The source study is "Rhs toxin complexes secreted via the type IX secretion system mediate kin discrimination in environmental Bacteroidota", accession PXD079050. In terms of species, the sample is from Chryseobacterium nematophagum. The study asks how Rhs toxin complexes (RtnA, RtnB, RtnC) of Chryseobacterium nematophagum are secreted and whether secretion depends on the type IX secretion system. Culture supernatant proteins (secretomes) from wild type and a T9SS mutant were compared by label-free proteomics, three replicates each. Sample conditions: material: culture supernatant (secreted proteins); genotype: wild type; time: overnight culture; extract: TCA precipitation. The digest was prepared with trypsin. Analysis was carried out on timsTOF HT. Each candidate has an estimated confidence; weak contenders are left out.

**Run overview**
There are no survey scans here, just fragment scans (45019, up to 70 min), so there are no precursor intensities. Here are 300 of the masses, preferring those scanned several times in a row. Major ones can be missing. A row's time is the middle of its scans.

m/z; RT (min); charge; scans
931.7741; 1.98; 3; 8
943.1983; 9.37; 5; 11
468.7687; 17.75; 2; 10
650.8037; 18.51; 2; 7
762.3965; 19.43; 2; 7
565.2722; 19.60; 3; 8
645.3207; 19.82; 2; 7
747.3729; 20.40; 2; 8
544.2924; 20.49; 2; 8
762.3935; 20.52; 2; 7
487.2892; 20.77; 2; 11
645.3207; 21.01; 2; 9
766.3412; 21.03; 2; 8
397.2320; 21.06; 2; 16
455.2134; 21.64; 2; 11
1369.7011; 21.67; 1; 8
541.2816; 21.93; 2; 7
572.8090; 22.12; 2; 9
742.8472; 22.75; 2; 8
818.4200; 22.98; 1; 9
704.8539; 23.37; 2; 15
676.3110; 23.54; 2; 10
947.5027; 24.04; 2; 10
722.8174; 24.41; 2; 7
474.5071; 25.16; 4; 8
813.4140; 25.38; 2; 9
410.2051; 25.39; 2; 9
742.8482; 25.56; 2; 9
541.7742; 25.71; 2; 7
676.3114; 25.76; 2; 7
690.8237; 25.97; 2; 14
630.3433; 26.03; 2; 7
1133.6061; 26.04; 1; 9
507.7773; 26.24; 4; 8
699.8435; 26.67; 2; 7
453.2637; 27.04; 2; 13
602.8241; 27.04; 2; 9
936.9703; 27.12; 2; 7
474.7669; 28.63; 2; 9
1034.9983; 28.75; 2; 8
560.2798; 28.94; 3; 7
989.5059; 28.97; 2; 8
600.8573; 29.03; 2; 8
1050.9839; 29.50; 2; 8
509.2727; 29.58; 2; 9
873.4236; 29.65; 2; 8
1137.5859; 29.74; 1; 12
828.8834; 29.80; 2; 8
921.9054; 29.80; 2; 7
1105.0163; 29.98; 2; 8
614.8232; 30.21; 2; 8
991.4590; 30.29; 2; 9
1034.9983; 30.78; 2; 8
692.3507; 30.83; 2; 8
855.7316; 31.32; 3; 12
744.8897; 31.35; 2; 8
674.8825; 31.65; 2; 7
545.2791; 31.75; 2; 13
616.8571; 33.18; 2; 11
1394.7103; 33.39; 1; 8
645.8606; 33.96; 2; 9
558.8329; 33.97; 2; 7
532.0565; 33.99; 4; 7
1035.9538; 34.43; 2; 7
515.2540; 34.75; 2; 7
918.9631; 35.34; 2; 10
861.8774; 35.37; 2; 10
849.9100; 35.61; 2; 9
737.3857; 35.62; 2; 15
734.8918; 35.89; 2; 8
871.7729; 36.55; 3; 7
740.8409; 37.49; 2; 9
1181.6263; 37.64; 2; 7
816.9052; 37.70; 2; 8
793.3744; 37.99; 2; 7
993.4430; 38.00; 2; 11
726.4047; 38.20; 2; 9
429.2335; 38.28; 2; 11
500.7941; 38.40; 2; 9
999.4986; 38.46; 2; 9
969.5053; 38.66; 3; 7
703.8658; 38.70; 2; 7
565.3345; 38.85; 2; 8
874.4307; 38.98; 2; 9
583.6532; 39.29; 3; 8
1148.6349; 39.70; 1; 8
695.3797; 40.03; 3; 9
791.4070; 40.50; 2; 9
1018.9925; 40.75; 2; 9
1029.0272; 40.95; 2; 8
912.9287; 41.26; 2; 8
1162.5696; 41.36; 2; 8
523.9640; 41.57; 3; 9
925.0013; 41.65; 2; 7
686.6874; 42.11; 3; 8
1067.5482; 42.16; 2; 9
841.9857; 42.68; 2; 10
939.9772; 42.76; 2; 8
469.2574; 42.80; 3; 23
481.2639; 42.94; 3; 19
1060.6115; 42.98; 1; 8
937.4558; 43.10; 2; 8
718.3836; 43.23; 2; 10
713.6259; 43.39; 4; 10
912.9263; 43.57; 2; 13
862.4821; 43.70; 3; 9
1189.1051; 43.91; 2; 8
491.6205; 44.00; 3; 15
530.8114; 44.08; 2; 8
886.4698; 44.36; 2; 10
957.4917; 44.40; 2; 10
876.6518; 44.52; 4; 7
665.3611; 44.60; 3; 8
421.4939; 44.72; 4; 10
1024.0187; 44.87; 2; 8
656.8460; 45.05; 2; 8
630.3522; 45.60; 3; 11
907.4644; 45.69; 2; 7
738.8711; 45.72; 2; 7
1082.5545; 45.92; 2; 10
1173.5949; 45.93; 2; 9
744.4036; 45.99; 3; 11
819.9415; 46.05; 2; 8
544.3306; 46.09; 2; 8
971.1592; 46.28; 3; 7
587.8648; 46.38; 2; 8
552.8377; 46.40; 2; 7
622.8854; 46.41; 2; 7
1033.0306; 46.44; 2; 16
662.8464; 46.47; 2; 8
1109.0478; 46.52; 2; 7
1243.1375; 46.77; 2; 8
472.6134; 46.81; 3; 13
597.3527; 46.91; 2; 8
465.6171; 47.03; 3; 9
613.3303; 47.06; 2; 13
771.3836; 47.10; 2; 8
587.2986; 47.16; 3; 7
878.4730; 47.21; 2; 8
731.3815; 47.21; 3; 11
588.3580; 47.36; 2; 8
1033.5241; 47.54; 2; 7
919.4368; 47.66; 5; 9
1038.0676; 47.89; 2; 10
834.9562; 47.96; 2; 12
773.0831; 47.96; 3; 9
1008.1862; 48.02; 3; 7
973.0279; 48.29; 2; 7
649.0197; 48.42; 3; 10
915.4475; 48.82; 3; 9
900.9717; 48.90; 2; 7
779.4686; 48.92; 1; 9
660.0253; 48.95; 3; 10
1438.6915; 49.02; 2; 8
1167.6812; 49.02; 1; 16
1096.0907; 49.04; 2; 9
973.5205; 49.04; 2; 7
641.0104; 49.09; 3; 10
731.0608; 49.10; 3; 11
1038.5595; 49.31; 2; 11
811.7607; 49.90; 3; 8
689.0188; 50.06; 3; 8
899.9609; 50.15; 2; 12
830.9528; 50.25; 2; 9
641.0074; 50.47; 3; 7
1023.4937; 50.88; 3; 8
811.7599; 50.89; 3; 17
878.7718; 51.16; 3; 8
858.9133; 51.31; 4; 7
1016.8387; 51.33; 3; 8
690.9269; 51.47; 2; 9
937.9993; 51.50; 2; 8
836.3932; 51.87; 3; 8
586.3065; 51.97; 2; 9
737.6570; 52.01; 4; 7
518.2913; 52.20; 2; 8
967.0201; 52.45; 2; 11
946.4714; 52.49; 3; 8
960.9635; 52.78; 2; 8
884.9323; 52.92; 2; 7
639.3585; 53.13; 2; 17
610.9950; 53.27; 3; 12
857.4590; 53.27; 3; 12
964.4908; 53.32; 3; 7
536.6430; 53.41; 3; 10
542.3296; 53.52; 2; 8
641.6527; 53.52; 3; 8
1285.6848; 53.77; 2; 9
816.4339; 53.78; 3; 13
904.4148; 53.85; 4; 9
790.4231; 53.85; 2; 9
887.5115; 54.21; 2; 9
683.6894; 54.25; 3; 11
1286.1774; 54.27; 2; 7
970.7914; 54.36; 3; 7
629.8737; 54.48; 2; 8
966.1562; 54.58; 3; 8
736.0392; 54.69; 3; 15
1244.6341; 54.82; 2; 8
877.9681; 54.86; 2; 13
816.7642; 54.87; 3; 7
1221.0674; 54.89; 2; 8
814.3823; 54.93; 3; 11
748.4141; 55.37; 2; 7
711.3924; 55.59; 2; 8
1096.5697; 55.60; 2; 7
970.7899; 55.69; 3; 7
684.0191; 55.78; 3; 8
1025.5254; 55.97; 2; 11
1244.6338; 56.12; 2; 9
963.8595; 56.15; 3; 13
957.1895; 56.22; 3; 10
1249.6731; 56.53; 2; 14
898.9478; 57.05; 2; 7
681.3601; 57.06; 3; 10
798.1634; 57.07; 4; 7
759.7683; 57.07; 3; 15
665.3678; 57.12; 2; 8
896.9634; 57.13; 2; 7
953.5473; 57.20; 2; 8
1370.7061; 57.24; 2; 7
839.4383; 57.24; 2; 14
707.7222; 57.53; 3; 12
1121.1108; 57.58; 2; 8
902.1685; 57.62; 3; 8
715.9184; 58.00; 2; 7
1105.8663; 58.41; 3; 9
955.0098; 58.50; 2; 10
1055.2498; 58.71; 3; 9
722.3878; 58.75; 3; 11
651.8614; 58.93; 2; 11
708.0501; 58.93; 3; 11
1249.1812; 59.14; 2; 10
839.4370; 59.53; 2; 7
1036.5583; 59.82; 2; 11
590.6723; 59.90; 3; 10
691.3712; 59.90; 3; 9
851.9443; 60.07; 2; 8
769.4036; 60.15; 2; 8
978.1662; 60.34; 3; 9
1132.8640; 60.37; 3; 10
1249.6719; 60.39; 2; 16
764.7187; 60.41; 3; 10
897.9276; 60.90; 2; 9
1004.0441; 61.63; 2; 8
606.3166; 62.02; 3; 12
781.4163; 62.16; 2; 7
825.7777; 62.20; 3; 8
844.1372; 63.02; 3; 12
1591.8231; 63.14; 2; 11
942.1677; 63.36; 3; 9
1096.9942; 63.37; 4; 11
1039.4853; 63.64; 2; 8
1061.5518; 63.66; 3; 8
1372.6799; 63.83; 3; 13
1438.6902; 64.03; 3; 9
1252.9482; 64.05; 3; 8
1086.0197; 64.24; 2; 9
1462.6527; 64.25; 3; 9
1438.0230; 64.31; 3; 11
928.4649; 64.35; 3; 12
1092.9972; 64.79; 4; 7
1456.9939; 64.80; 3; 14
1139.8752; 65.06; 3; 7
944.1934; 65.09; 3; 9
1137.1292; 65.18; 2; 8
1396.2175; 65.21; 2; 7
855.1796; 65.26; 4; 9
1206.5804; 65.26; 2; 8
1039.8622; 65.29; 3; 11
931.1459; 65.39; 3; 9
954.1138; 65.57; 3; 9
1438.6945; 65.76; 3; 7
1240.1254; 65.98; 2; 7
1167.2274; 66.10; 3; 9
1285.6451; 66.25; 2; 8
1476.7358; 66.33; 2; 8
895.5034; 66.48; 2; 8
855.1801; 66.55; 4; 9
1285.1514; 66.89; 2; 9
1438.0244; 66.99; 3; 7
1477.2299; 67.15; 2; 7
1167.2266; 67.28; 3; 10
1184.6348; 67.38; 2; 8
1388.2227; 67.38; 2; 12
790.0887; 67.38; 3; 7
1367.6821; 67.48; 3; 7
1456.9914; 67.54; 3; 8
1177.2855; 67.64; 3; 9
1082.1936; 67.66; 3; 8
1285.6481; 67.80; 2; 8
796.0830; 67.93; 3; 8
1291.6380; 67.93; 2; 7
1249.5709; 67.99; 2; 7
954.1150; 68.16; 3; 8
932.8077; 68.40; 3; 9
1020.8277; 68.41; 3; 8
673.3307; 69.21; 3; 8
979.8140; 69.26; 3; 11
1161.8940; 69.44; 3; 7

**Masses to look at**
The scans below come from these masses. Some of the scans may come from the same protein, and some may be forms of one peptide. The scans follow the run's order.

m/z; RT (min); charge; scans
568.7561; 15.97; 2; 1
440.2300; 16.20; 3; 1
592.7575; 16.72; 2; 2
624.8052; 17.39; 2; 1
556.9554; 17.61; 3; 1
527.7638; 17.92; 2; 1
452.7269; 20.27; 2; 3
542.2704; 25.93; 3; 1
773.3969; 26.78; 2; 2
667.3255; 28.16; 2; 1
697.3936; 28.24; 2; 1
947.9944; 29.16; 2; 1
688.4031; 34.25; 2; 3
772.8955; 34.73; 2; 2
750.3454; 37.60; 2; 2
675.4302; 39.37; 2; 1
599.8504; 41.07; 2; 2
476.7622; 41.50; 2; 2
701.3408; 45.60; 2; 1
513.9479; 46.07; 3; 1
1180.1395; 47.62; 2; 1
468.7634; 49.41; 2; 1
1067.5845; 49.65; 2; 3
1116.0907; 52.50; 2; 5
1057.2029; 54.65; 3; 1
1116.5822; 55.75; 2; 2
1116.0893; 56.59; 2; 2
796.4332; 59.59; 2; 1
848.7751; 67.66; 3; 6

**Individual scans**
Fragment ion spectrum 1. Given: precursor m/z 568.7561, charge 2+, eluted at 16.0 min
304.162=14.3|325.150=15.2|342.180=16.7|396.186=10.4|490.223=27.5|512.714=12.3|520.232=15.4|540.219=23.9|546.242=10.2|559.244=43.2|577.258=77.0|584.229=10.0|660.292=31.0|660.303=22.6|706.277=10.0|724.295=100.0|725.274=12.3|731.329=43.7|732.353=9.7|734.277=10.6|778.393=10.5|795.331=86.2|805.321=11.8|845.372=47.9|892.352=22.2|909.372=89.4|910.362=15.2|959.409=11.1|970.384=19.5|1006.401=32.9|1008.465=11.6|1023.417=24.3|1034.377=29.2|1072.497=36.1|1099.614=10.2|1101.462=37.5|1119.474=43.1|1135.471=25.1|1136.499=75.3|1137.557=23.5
Annotated peaks: 304.162 is y2 | 490.223 is y4 | 577.258 is y5 | 724.295 is y6 | 795.331 is y7 | 909.372 is y8 | 1023.417 is y9 | 342.180 is b3 | 559.244 is y5-18 | 660.292 is y6-64 | 706.277 is y6-18 | 731.329 is y7-64 | 845.372 is y8-64 | 892.352 is y8-17 | 325.150 is b3-17 | 396.186 is b4-17 | 1136.499 is p
Top hit: LNNAM(ox)SGEER
Chance of being right: 99%
From: Dipeptidyl-peptidase (D1632_02590, A0A3M7LFP6)

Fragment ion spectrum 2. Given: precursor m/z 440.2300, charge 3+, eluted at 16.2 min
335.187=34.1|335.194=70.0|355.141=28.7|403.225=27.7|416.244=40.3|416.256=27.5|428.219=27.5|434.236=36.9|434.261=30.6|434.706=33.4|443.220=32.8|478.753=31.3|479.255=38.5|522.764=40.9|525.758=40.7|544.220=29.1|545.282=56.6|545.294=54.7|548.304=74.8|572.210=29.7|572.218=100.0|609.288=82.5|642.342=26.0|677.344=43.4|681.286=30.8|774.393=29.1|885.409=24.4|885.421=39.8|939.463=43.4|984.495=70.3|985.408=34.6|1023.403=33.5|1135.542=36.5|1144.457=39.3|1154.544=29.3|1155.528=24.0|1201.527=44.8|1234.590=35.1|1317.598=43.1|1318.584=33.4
Annotated peaks: 335.194 is y3 | 434.261 is y4 | 548.304 is y5 | 677.344 is y6 | 774.393 is y7 | 416.244 is b3 | 545.282 is b4 | 642.342 is b5 | 885.421 is b7 | 443.220 is b7(2+) | 984.495 is b8 | 416.256 is y4-18 | 434.706 is b7-17(2+) | 1154.544 is b10-18 | 1155.528 is b10-17 | 434.236 is p-18(3+)
Top hit: MRKEPENVTSK
Chance of being right: 99%
From: Beta-ketoacyl-[acyl-carrier-protein] synthase III (fabH, A0A3M7L9Y4)

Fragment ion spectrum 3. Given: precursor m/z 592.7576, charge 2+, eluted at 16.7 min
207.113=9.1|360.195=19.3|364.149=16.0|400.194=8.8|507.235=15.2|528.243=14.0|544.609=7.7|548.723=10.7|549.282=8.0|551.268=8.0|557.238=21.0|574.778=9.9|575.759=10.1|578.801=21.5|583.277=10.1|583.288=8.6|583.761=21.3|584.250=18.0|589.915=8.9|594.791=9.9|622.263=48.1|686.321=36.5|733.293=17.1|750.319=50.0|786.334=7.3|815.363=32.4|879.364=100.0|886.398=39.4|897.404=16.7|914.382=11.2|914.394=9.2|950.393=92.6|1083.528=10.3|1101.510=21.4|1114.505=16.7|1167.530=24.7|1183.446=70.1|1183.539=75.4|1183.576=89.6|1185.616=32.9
Annotated peaks: 360.195 is y3 | 507.235 is y4 | 622.263 is y5 | 750.319 is y6 | 879.364 is y7 | 950.393 is y8 | 557.238 is y9(2+) | 686.321 is y6-64 | 733.293 is y6-17 | 815.363 is y7-64 | 886.398 is y8-64 | 548.723 is y9-17(2+) | 207.113 is a2 | 584.250 is p-17(2+) | 364.149 is internal-YAE
Top hit: AYAEQDM(ox)QGR
Chance of being right: 99%
From: Dipeptidyl-peptidase (D1632_02590, A0A3M7LFP6)

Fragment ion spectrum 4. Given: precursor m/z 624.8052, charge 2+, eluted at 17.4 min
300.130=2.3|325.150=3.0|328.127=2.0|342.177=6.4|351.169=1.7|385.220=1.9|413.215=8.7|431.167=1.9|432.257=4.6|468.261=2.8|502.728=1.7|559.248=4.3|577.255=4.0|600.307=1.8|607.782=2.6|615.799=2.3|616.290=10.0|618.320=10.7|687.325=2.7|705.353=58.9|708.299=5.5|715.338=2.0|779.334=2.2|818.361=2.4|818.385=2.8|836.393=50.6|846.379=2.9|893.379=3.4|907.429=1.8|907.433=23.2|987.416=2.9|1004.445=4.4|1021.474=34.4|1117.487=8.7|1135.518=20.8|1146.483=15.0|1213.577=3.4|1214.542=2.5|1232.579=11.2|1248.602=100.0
Relative to scan 1, the neutral mass is about 112.10 Da heavier. Shared peaks include that scan's b3. Shifted by that mass: scan 1's y6 to 836.393 (y7 here), y7 to 907.429 (y8 here), y8 to 1021.474 (y9 here), y9 to 1135.518 (y10 here).
Annotated peaks: 432.257 is y3 | 618.320 is y5 | 705.353 is y6 | 836.393 is y7 | 907.429 is y8 | 1021.474 is y9 | 1135.518 is y10 | 342.177 is b3 | 413.215 is b4 | 600.307 is y5-18 | 818.385 is y7-18 | 1004.445 is y9-17 | 502.728 is y9-17(2+) | 325.150 is b3-17 | 385.220 is a4 | 615.799 is p-18(2+) | 616.290 is p-17(2+) | 1248.602 is p | 300.130 is internal-NNA | 431.167 is internal-NNAM
Top hit: LNNAMSGEERK
Chance of being right: 99%
From: Dipeptidyl-peptidase (D1632_02590, A0A3M7LFP6)

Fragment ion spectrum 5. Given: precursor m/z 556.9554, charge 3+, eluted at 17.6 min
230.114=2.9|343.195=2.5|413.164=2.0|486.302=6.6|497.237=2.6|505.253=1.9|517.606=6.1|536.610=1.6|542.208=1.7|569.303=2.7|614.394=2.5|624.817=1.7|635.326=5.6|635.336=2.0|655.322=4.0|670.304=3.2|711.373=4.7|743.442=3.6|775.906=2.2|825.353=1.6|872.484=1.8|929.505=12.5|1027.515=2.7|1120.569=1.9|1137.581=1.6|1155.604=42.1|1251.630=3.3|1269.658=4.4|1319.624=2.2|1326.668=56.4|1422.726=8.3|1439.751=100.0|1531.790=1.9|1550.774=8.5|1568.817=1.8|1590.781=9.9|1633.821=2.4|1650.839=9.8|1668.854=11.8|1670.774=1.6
Annotated peaks: 486.302 is y4 | 614.394 is y5 | 743.442 is y6 | 872.484 is y7 | 929.505 is y8 | 1155.604 is y10 | 635.326 is y11(2+) | 1326.668 is y12 | 1439.751 is y13 | 230.114 is b2 | 343.195 is b3 | 1137.581 is y10-18 | 569.303 is y10-18(2+) | 1251.630 is y11-18 | 655.322 is y12-17(2+) | 1422.726 is y13-17 | 711.373 is y13-18(2+) | 1550.774 is y14-17 | 497.237 is b5-17 | 1668.854 is p | 413.164 is internal-PEGE | 542.208 is internal-PEGEE | 670.304 is internal-PEGEEK
Top hit: TQIGNPEGEEKPNKK
Chance of being right: 99%
From: Fructose-bisphosphate aldolase (D1632_02470, A0A3M7LDN2)

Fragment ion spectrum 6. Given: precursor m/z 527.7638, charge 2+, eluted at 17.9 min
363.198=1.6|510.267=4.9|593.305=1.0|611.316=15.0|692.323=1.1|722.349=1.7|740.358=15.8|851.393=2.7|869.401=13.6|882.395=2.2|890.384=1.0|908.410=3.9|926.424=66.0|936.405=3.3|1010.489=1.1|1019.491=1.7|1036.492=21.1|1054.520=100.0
Annotated peaks: 363.198 is y3 | 510.267 is y4 | 611.316 is y5 | 740.358 is y6 | 869.401 is y7 | 926.424 is y8 | 692.323 is b6 | 593.305 is y5-18 | 722.349 is y6-18 | 851.393 is y7-18 | 908.410 is y8-18 | 1054.520 is p
Top hit: KGEETFSTR
Chance of being right: 99%
From: Fructose-bisphosphate aldolase (D1632_02470, A0A3M7LDN2)

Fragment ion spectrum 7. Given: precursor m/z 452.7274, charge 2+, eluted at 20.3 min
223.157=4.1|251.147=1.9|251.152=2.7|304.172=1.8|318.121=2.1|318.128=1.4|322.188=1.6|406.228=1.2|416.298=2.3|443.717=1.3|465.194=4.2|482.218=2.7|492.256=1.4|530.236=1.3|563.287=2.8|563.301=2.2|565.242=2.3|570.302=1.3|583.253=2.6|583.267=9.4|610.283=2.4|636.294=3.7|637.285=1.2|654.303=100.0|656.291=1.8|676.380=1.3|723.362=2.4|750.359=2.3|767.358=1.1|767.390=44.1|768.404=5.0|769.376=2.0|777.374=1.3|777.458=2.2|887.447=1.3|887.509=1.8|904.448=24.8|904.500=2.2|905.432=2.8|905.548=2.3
Annotated peaks: 482.218 is y3 | 583.267 is y4 | 654.303 is y5 | 767.390 is y6 | 251.152 is b2 | 322.188 is b3 | 570.302 is b5 | 318.121 is y2-17 | 465.194 is y3-17 | 636.294 is y5-18 | 637.285 is y5-17 | 750.359 is y6-17 | 223.157 is a2 | 443.717 is p-18(2+) | 904.448 is p
Top hit: HLATFC(cam)R
Chance of being right: 99%
From: DUF4468 domain-containing protein (D1632_10420, A0A3M7LDC8)

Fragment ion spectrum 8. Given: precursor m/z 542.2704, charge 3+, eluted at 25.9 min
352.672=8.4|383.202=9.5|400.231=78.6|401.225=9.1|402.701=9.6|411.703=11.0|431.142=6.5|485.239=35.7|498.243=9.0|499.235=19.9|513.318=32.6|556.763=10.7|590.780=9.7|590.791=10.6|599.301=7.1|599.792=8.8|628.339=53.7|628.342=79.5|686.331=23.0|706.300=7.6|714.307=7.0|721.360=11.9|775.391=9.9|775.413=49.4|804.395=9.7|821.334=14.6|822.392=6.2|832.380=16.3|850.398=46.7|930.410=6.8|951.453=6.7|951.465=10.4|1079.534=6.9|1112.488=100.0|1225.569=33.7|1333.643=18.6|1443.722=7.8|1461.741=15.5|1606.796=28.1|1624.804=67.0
Annotated peaks: 400.231 is y3 | 513.318 is y4 | 628.342 is y5 | 775.413 is y6 | 1333.643 is y11 | 1461.741 is y12 | 721.360 is b6 | 850.398 is b7 | 499.235 is b8(2+) | 1112.488 is b9 | 1225.569 is b10 | 383.202 is y3-17 | 1443.722 is y12-18 | 352.672 is b6-17(2+) | 832.380 is b7-18 | 1624.804 is p | 431.142 is internal-GDEE
Top hit: YKKGDEEFDLPQR
Chance of being right: 99%
From: Dipeptidyl-peptidase (D1632_02590, A0A3M7LFP6)

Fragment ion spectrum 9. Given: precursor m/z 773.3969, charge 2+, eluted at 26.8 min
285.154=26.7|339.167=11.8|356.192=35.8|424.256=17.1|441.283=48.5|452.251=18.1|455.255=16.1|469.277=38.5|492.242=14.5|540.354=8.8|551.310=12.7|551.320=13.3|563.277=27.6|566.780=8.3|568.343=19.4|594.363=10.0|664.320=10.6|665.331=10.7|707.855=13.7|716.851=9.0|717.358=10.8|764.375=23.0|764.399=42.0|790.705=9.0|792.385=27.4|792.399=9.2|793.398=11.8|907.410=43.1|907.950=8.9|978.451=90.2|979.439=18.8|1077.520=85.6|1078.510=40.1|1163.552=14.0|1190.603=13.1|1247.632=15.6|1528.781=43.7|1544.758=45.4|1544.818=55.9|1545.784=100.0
Annotated peaks: 492.242 is y4 | 563.277 is y5 | 664.320 is y6 | 792.385 is y7 | 907.410 is y8 | 978.451 is y9 | 1077.520 is y10 | 1190.603 is y11 | 1247.632 is y12 | 716.851 is y14(2+) | 356.192 is b4 | 469.277 is b5 | 568.343 is b6 | 707.855 is y14-18(2+) | 339.167 is b4-17 | 452.251 is b5-17 | 551.320 is b6-17 | 441.283 is a5 | 540.354 is a6 | 764.399 is p-18(2+) | 1545.784 is p | 285.154 is internal-NGI | 717.358 is y14(2+) M+1
Top hit: IANGIVADQTASTER
Chance of being right: 99%
From: Dipeptidyl-peptidase (D1632_02590, A0A3M7LFP6)

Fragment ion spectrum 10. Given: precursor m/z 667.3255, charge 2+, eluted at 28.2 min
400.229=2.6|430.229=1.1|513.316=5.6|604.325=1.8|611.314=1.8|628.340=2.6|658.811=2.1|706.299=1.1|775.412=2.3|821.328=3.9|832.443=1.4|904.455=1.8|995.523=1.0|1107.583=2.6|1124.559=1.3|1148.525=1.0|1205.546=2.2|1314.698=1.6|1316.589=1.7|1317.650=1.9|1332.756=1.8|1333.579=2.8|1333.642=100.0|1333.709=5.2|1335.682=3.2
Compared with scan 8, the neutral mass is about 291.15 Da lighter. Recurring here: that scan's y3, y4, y5 and y6. Moved by the same mass: that scan's b9 to 821.328 (b7 here).
Annotated peaks: 400.229 is y3 | 513.316 is y4 | 628.340 is y5 | 775.412 is y6 | 904.455 is y7 | 1148.525 is y9 | 1205.546 is y10 | 706.299 is b6 | 821.328 is b7 | 611.314 is y5-17 | 658.811 is p-17(2+) | 1333.642 is p
Top hit: KGDEEFDLPQR
Chance of being right: 99%
From: Dipeptidyl-peptidase (D1632_02590, A0A3M7LFP6)

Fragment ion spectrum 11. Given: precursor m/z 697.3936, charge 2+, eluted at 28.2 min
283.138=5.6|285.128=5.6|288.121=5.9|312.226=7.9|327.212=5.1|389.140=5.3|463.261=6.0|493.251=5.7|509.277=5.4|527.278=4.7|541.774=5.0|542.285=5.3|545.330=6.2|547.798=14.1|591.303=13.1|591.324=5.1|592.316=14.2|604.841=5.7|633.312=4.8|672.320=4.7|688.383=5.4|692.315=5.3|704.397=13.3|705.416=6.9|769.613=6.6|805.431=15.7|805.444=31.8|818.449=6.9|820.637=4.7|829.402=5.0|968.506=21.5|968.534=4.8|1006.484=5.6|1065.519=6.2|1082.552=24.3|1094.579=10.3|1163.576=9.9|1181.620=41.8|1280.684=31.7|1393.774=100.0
Annotated peaks: 591.303 is y5 | 704.397 is y6 | 805.444 is y7 | 968.506 is y8 | 1082.552 is y9 | 541.774 is y9(2+) | 1181.620 is y10 | 1280.684 is y11 | 312.226 is b3 | 1065.519 is y9-17 | 688.383 is p-18(2+) | 1393.774 is p
Top hit: IVVNYTLNSKDK
Chance of being right: 99%
From: DUF4468 domain-containing protein (D1632_10420, A0A3M7LDC8)

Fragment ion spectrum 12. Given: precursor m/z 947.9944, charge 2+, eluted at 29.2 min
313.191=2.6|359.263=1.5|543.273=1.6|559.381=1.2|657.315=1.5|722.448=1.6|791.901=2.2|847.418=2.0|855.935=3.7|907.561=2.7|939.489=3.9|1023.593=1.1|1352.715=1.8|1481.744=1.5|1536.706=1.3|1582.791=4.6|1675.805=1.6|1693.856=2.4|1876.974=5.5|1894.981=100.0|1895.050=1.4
Annotated peaks: 359.263 is y3 | 559.381 is y5 | 722.448 is y6 | 907.561 is y8 | 1352.715 is y12 | 1481.744 is y13 | 1582.791 is y14 | 791.901 is y14(2+) | 855.935 is y15(2+) | 313.191 is b3 | 543.273 is b5 | 657.315 is b6 | 1536.706 is b14 | 1693.856 is y15-17 | 847.418 is y15-17(2+) | 939.489 is p-17(2+) | 1894.981 is p
Top hit: AIQTENSEN(deam)GKYTVIVK
Chance of being right: 90%
From: Dipeptidyl-peptidase (D1632_02590, A0A3M7LFP6)

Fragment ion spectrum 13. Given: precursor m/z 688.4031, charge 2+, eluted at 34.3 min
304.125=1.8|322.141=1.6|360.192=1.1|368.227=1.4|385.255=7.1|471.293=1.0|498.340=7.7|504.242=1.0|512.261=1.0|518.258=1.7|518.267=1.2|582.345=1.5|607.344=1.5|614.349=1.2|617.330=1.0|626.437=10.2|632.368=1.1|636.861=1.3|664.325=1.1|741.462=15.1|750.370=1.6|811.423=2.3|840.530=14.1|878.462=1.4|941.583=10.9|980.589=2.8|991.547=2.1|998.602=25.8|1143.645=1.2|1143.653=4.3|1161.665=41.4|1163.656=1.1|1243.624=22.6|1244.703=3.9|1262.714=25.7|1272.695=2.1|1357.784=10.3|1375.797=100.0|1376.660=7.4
Annotated peaks: 385.255 is y3 | 498.340 is y4 | 626.437 is y5 | 741.462 is y6 | 840.530 is y7 | 941.583 is y8 | 471.293 is y8(2+) | 998.602 is y9 | 1161.665 is y10 | 1262.714 is y11 | 750.370 is b7 | 878.462 is b8 | 991.547 is b9 | 368.227 is y3-17 | 980.589 is y9-18 | 1143.653 is y10-18 | 1244.703 is y11-18 | 360.192 is b3-18 | 518.258 is b5-18 | 617.330 is b6-18 | 1375.797 is p | 322.141 is internal-TYG
Top hit: LTYGTVDKLPIR
Chance of being right: 99%
From: Dipeptidyl-peptidase (D1632_02590, A0A3M7LFP6)

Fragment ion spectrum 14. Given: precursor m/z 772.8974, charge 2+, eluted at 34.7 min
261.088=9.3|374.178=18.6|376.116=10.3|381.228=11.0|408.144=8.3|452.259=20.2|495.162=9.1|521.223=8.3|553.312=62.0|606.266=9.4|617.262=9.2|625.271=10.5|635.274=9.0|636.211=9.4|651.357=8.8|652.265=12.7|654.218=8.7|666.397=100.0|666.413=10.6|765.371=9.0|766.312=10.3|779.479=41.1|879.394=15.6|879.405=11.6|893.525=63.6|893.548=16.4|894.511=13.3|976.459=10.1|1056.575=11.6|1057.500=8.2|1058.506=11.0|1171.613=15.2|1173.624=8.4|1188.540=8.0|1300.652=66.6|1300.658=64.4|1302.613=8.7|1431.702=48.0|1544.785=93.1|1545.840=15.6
Annotated peaks: 381.228 is y3 | 452.259 is y4 | 553.312 is y5 | 666.397 is y6 | 779.479 is y7 | 893.525 is y8 | 1056.575 is y9 | 1171.613 is y10 | 1300.652 is y11 | 1431.702 is y12 | 374.178 is b3 | 652.265 is b5 | 766.312 is b6 | 879.394 is b7 | 1544.785 is p | 376.116 is internal-MED | 408.144 is internal-EDY
Top hit: LMEDYNLITAHPK
Chance of being right: 99%
From: ATP-grasp domain-containing protein (D1632_02835, A0A3M7LH62)

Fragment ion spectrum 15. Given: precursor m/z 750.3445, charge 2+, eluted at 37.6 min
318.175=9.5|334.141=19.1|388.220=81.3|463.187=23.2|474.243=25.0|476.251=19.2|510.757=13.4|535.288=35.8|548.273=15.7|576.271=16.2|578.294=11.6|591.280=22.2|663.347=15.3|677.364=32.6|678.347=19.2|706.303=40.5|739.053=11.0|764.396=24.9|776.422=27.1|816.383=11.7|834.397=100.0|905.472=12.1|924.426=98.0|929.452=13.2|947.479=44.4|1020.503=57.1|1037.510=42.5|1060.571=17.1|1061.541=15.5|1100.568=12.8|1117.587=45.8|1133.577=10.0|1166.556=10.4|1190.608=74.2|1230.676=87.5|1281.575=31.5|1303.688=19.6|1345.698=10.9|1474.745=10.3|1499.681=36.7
Annotated peaks: 388.220 is y4 | 535.288 is y5 | 663.347 is y6 | 764.396 is y7 | 924.426 is y8 | 1037.510 is y9 | 1166.556 is y10 | 1281.575 is y11 | 334.141 is b3 | 463.187 is b4 | 576.271 is b5 | 548.273 is a5 | 1499.681 is p
Top hit: FADELC(cam)TQFPGSK
Chance of being right: 99%
From: Beta-ketoacyl-[acyl-carrier-protein] synthase III (fabH, A0A3M7L9Y4)
Another precursor seems to contribute: KGTQYVVQDLGIIKDDASNGK/3 at m/z 750.40, with 476.251 is y5 | 578.294 is b5 | 677.364 is b6 | 706.303 is y7 | 834.397 is y8 | 947.479 is y9 | 1060.571 is y10 | 1117.587 is y11 | 1230.676 is y12 | 1345.698 is y13

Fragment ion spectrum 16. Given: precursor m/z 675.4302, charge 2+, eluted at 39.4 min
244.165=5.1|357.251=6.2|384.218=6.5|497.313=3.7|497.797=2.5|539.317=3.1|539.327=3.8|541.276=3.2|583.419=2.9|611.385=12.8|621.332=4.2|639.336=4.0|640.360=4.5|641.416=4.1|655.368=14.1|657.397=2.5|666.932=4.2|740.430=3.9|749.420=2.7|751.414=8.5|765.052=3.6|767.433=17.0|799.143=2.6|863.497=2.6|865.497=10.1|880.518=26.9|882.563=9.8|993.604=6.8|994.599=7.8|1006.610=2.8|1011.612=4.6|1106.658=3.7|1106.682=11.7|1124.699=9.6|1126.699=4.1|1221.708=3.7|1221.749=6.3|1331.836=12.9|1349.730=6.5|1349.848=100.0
Annotated peaks: 244.165 is y2 | 357.251 is y3 | 583.419 is y5 | 882.563 is y8 | 1011.612 is y9 | 1124.699 is y10 | 1221.749 is y11 | 611.385 is y11(2+) | 539.317 is b5 | 767.433 is b7 | 384.218 is b7(2+) | 880.518 is b8 | 993.604 is b9 | 1106.682 is b10 | 994.599 is y9-17 | 497.797 is y9-17(2+) | 749.420 is b7-18 | 863.497 is b8-17 | 1349.848 is p | 639.336 is internal-PIEAEV
Top hit: KPIEAEVIILPK
Chance of being right: 99%
From: Carboxypeptidase Q (D1632_12425, A0A3M7L6Q3)

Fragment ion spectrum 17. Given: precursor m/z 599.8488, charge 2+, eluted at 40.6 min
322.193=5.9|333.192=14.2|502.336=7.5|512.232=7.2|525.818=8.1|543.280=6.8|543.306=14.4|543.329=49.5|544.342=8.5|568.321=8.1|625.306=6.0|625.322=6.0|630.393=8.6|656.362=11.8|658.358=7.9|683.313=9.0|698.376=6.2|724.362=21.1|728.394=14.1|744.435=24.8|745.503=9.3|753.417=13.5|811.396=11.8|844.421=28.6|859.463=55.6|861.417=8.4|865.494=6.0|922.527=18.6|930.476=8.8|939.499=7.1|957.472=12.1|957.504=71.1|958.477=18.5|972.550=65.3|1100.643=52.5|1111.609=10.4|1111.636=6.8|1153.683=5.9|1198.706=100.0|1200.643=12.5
Annotated peaks: 333.192 is y2 | 543.329 is y4 | 658.358 is y5 | 844.421 is y7 | 957.504 is y8 | 543.306 is y9(2+) | 656.362 is b6 | 753.417 is b7 | 939.499 is y8-18
Top hit: LKLDADPLWK
Chance of being right: 99%
From: Dipeptidyl-peptidase (D1632_02590, A0A3M7LFP6)
Another precursor seems to contribute: VKIDNQIITR/2 at m/z 600.36, with 502.336 is y4 | 630.393 is y5 | 744.435 is y6 | 859.463 is y7 | 972.550 is y8 | 1100.643 is y9

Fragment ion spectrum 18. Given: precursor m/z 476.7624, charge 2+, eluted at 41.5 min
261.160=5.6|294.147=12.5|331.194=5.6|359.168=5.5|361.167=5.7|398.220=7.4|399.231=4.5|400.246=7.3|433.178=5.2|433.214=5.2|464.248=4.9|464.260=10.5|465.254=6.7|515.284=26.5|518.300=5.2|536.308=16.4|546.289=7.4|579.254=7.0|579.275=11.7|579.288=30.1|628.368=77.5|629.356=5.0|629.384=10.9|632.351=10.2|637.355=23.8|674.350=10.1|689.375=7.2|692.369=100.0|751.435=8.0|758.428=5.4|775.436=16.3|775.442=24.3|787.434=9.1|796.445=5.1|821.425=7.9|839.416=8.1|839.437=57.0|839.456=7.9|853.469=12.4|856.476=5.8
Annotated peaks: 294.147 is y2 | 464.248 is y4 | 579.275 is y5 | 692.369 is y6 | 839.437 is y7 | 261.160 is b2 | 546.289 is b5 | 515.284 is y5-64 | 628.368 is y6-64 | 674.350 is y6-18 | 775.436 is y7-64 | 821.425 is y7-18
Top hit: LFLDGLM(ox)K
Chance of being right: 99%
From: Dipeptidyl-peptidase (D1632_02590, A0A3M7LFP6)

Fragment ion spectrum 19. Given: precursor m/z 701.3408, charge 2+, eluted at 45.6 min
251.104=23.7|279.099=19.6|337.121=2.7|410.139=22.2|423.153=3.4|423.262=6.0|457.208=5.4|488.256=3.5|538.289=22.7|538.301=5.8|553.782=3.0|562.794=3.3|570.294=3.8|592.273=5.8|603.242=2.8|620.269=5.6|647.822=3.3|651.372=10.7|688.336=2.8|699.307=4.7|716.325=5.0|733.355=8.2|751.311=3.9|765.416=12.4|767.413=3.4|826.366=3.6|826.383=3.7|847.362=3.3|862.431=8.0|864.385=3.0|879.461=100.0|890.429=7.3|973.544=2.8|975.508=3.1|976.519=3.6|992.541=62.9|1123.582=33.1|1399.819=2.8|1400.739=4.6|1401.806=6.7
Annotated peaks: 423.262 is y3 | 538.289 is y4 | 651.372 is y5 | 765.416 is y6 | 879.461 is y7 | 992.541 is y8 | 1123.582 is y9 | 279.099 is b2 | 410.139 is b3 | 751.311 is b6 | 864.385 is b7 | 862.431 is y7-17 | 975.508 is y8-17 | 553.782 is y9-17(2+) | 847.362 is b7-17 | 251.104 is a2 | 457.208 is internal-NNID | 976.519 is y8-17 M+1
Top hit: DYMINNIDYLK
Chance of being right: 99%
From: Fructose-bisphosphate aldolase (D1632_02470, A0A3M7LDN2)

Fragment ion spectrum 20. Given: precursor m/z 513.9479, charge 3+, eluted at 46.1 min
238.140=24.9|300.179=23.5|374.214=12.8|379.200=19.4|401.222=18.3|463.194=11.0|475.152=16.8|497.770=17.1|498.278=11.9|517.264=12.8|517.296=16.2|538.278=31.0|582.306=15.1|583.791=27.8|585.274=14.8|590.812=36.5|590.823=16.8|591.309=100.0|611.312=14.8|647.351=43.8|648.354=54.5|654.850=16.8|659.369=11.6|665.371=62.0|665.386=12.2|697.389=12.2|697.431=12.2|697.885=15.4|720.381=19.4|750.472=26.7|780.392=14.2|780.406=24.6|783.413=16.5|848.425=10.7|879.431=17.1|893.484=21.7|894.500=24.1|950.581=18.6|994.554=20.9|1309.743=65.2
Annotated peaks: 374.214 is y4 | 665.371 is y6 | 780.406 is y7 | 893.484 is y8 | 497.770 is y9(2+) | 590.812 is y10(2+) | 647.351 is b5 | 648.354 is y6-17 | 582.306 is y10-17(2+)
Top hit: FVLWTIDKYAGAR
Chance of being right: 99%
From: Dipeptidyl-peptidase (D1632_02590, A0A3M7LFP6)

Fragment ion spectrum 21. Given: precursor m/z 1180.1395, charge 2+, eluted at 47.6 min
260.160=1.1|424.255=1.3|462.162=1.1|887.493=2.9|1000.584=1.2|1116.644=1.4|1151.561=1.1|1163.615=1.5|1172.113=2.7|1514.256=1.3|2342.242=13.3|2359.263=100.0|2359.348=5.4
Annotated peaks: 887.493 is b8 | 1000.584 is b9 | 2359.263 is p
Top hit: QLINGVYVIDIEDNGVSVQRK
Chance of being right: 60%
From: T9SS C-terminal target domain-containing protein (D1632_17425, A0A3M7L956), if the peptide is right

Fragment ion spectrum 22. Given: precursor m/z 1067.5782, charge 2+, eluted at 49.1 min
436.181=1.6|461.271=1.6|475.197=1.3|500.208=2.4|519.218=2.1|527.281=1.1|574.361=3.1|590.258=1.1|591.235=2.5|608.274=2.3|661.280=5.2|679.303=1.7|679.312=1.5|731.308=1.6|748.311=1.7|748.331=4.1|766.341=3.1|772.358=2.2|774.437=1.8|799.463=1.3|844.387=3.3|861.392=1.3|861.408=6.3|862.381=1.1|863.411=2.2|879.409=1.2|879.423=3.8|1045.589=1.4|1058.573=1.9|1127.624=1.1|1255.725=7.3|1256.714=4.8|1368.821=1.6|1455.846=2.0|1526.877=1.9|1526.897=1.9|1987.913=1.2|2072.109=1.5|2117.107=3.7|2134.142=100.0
Annotated peaks: 461.271 is y4 | 574.361 is y5 | 774.437 is y7 | 1045.589 is y10 | 1255.725 is y12 | 1368.821 is y13 | 1455.846 is y14 | 1526.877 is y15 | 799.463 is y16(2+) | 436.181 is b4 | 608.274 is b6 | 679.303 is b7 | 766.341 is b8 | 879.423 is b9 | 519.218 is b5-18 | 590.258 is b6-18 | 591.235 is b6-17 | 748.331 is b8-18 | 861.408 is b9-18 | 862.381 is b9-17 | 1058.573 is p-18(2+) | 2134.142 is p
Top hit: YGNTTAASIPIALSEAIEKGK
Chance of being right: 99%
From: Beta-ketoacyl-[acyl-carrier-protein] synthase III (fabH, A0A3M7L9Y4)

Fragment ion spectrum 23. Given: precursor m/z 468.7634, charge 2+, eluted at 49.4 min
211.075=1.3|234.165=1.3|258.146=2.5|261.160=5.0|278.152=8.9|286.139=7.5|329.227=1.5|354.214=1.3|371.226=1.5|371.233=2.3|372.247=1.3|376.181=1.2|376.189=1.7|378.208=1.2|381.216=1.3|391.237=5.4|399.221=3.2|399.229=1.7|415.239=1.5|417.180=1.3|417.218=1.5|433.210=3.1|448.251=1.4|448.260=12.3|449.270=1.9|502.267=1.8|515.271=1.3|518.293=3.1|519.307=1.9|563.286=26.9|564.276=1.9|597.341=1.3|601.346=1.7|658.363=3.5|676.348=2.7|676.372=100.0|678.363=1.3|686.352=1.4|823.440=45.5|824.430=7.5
Relative to scan 18, this peptide measures about 16.00 Da lighter. Shared peaks include scan 18's b2. Moved by the same mass: that scan's y2 to 278.152, y4 to 448.260, y5 to 563.286, y6 to 676.372, y7 to 823.440.
Annotated peaks: 278.152 is y2 | 391.237 is y3 | 448.260 is y4 | 563.286 is y5 | 676.372 is y6 | 823.440 is y7 | 261.160 is b2 | 658.363 is y6-18 | 286.139 is internal-LDG | 376.189 is internal-FLD | 399.221 is internal-LDGL | 417.180 is internal-DGLM | 433.210 is internal-FLDG
Top hit: LFLDGLMK
Chance of being right: 99%
From: Dipeptidyl-peptidase (D1632_02590, A0A3M7LFP6)

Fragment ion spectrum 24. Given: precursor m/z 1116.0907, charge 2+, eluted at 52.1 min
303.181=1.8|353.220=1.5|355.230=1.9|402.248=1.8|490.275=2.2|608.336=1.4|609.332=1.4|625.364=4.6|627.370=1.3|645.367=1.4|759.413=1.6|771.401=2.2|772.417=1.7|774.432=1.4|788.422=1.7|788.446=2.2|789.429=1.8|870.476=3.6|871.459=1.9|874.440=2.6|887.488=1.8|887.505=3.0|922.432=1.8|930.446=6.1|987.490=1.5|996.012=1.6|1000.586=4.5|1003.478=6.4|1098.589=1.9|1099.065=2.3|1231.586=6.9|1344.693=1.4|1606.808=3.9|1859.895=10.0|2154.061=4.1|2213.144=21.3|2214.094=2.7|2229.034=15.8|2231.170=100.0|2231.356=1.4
Annotated peaks: 303.181 is y2 | 402.248 is y3 | 645.367 is y6 | 759.413 is y7 | 874.440 is y8 | 1003.478 is y9 | 1231.586 is y11 | 1344.693 is y12 | 1606.808 is y14 | 355.230 is b3 | 625.364 is b6 | 788.422 is b7 | 887.505 is b8 | 1000.586 is b9 | 1859.895 is y17-17 | 930.446 is y17-17(2+) | 608.336 is b6-17 | 771.401 is b7-17 | 870.476 is b8-17 | 1098.589 is b10-17 | 2231.170 is p
Top hit: QLINGVYVIDIEDNGVSVQR
Chance of being right: 99%
From: T9SS C-terminal target domain-containing protein (D1632_17425, A0A3M7L956)

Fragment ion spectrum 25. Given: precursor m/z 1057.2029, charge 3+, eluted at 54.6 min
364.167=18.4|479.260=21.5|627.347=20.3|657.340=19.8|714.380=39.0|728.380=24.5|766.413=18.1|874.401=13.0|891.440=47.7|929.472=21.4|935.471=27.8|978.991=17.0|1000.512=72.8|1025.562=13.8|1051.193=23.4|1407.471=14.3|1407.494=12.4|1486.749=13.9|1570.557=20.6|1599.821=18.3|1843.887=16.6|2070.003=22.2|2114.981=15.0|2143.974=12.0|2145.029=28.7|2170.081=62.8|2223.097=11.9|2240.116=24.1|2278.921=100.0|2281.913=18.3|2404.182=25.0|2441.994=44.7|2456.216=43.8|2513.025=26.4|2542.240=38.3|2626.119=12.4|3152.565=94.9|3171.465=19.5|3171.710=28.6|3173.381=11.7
Annotated peaks: 479.260 is y4 | 766.413 is y7 | 929.472 is y8 | 1000.512 is y9 | 1843.887 is y17 | 2145.029 is y20 | 2456.216 is y23 | 627.347 is b6 | 714.380 is b7 | 1025.562 is b10 | 935.471 is b18(2+) | 978.991 is b19(2+) | 2170.081 is b21 | 2404.182 is b23 | 2240.116 is y21-18 | 2223.097 is b22-18 | 1051.193 is p-18(3+)
Top hit: VNKDVASPTIMGLDSNNLSNVAYSSIFANK
Chance of being right: 90%
From: Dipeptidyl-peptidase (D1632_02590, A0A3M7LFP6)

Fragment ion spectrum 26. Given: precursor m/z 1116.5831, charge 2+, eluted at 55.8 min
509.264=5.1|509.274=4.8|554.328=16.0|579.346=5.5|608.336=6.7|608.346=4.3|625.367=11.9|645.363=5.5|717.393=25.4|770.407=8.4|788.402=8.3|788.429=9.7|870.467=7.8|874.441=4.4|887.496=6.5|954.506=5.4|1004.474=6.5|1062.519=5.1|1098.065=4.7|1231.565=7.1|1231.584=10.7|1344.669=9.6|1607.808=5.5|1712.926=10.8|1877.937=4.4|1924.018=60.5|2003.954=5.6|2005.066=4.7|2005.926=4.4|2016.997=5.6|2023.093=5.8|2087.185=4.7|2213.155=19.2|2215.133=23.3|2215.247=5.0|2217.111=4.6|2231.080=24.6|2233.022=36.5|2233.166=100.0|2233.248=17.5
Annotated peaks: 645.363 is y6 | 874.441 is y8 | 1231.584 is y11 | 1344.669 is y12 | 625.367 is b6 | 788.429 is b7 | 887.496 is b8 | 509.274 is b5-17 | 608.336 is b6-17 | 770.407 is b7-18 | 870.467 is b8-17
Top hit: QLINGVYVIDIEDNGVSVQR isolated at M+1
Chance of being right: 35%
Lower-ranked matches: QLINGVYVIDIEDN(deam)GVSVQR 15%
Either deamidation, or the instrument picked a heavier isotope.
From: T9SS C-terminal target domain-containing protein (D1632_17425, A0A3M7L956), if the peptide is right

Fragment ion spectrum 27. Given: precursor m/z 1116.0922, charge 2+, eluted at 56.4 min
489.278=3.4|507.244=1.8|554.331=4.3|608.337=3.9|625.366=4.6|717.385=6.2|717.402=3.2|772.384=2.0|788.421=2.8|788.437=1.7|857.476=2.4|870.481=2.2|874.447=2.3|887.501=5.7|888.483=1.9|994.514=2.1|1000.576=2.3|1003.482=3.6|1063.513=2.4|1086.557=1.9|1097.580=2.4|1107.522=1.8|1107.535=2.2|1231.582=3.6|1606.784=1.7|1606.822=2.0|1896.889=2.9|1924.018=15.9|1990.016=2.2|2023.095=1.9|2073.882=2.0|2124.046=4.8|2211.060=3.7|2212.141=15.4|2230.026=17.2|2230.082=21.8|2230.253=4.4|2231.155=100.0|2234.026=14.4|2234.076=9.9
Same precursor as scan 24, but 4 min later. Shared peaks include that scan's b6, b7, b8, b9, y8, y9, y11 and y14.
Annotated peaks: 489.278 is y4 | 874.447 is y8 | 1003.482 is y9 | 1231.582 is y11 | 1606.822 is y14 | 1990.016 is y18 | 625.366 is b6 | 788.437 is b7 | 887.501 is b8 | 1000.576 is b9 | 608.337 is b6-17 | 870.481 is b8-17 | 1097.580 is b10-18 | 2231.155 is p
Top hit: QLINGVYVIDIEDNGVSVQR
Chance of being right: 90%
From: T9SS C-terminal target domain-containing protein (D1632_17425, A0A3M7L956)

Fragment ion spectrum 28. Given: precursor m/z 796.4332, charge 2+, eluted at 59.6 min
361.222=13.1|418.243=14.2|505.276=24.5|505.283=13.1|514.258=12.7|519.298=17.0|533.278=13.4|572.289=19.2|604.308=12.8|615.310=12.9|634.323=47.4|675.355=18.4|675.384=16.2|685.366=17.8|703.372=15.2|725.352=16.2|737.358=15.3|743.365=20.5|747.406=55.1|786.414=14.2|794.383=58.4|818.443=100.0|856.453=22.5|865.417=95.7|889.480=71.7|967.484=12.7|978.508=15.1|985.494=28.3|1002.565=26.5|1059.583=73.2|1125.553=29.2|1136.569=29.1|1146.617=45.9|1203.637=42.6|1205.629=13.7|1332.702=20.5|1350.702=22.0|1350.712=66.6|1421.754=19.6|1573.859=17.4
Annotated peaks: 519.298 is y4 | 634.323 is y5 | 747.406 is y6 | 818.443 is y7 | 889.480 is y8 | 1002.565 is y9 | 1059.583 is y10 | 1146.617 is y11 | 1203.637 is y12 | 1350.712 is y13 | 1421.754 is y14 | 533.278 is b6 | 703.372 is b8 | 1332.702 is y13-18 | 572.289 is b7-18 | 685.366 is b8-18 | 505.276 is a6 | 675.384 is a8
Top hit: GLAFGSGLAAIDC(cam)VLK
Chance of being right: 99%
From: Cystathionine gamma-synthase (D1632_07200, A0A3M7LBQ6)

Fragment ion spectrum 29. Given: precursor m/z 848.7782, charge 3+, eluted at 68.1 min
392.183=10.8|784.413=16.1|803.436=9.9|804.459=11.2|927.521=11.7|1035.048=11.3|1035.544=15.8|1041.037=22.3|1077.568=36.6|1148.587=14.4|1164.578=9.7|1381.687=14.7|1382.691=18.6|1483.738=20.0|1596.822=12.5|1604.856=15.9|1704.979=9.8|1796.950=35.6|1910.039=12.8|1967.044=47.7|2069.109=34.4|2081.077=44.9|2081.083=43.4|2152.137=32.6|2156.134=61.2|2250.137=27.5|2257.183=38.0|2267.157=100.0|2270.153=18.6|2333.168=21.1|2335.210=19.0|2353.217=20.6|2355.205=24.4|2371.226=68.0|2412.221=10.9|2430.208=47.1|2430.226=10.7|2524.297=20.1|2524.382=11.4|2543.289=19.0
Annotated peaks: no ion series assigned
Top hit: unassigned

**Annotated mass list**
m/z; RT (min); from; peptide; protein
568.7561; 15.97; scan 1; LNNAM(ox)SGEER; Dipeptidyl-peptidase (A0A3M7LFP6)
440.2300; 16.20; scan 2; MRKEPENVTSK; fabH
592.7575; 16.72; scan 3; AYAEQDM(ox)QGR; Dipeptidyl-peptidase (A0A3M7LFP6)
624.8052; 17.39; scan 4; LNNAMSGEERK; Dipeptidyl-peptidase (A0A3M7LFP6)
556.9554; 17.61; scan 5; TQIGNPEGEEKPNKK; Fructose-bisphosphate aldolase (A0A3M7LDN2)
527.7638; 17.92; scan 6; KGEETFSTR; Fructose-bisphosphate aldolase (A0A3M7LDN2)
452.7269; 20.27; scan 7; HLATFC(cam)R; DUF4468 domain-containing protein (A0A3M7LDC8)
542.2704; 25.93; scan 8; YKKGDEEFDLPQR; Dipeptidyl-peptidase (A0A3M7LFP6)
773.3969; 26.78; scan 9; IANGIVADQTASTER; Dipeptidyl-peptidase (A0A3M7LFP6)
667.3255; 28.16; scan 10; KGDEEFDLPQR; Dipeptidyl-peptidase (A0A3M7LFP6)
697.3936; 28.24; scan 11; IVVNYTLNSKDK; DUF4468 domain-containing protein (A0A3M7LDC8)
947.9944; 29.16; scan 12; AIQTENSEN(deam)GKYTVIVK; Dipeptidyl-peptidase (A0A3M7LFP6)
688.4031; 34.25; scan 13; LTYGTVDKLPIR; Dipeptidyl-peptidase (A0A3M7LFP6)
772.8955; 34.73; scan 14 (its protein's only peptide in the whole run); LMEDYNLITAHPK; ATP-grasp domain-containing protein (A0A3M7LH62) (rests on one peptide)
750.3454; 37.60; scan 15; FADELC(cam)TQFPGSK; fabH
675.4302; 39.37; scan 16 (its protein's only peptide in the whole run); KPIEAEVIILPK; Carboxypeptidase Q (A0A3M7L6Q3) (rests on one peptide)
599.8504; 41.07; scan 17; LKLDADPLWK; Dipeptidyl-peptidase (A0A3M7LFP6)
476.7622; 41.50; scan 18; LFLDGLM(ox)K; Dipeptidyl-peptidase (A0A3M7LFP6)
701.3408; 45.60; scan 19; DYMINNIDYLK; Fructose-bisphosphate aldolase (A0A3M7LDN2)
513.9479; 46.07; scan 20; FVLWTIDKYAGAR; Dipeptidyl-peptidase (A0A3M7LFP6)
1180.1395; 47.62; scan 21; QLINGVYVIDIEDNGVSVQRK (uncertain); T9SS C-terminal target domain-containing protein (A0A3M7L956), if the peptide is right
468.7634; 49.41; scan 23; LFLDGLMK; Dipeptidyl-peptidase (A0A3M7LFP6)
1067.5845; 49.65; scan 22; YGNTTAASIPIALSEAIEKGK; fabH
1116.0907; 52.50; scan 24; QLINGVYVIDIEDNGVSVQR; T9SS C-terminal target domain-containing protein (A0A3M7L956)
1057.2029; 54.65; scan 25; VNKDVASPTIMGLDSNNLSNVAYSSIFANK; Dipeptidyl-peptidase (A0A3M7LFP6)
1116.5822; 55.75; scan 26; QLINGVYVIDIEDNGVSVQR isolated at M+1 (only a guess); T9SS C-terminal target domain-containing protein (A0A3M7L956), if the peptide is right
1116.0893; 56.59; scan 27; QLINGVYVIDIEDNGVSVQR; T9SS C-terminal target domain-containing protein (A0A3M7L956)
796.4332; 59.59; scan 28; GLAFGSGLAAIDC(cam)VLK; Cystathionine gamma-synthase (A0A3M7LBQ6)
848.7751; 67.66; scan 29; unknown; -

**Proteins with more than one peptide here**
- Scans 1, 3, 4, 8, 9, 10, 12, 13, 17, 18, 20, 23 and 25: 12 peptides of Dipeptidyl-peptidase (D1632_02590, A0A3M7LFP6). These scans cover residues 138-148, 157-173, 410-419, 457-486, 499-523, 537-544, 561-572, 595-607 and 685-697 of its 733 residues.
- Scans 2, 15 and 22: 3 peptides of Beta-ketoacyl-[acyl-carrier-protein] synthase III (fabH, A0A3M7L9Y4). These scans cover residues 195-207, 214-224 and 295-315 of its 340 residues.
- Scans 5, 6 and 19: 3 peptides of Fructose-bisphosphate aldolase (D1632_02470, A0A3M7LDN2). These scans cover residues 298-323 and 333-341 of its 356 residues.
- Scans 7 and 11: 2 peptides of DUF4468 domain-containing protein (D1632_10420, A0A3M7LDC8). These scans cover residues 56-67 and 141-147 of its 149 residues.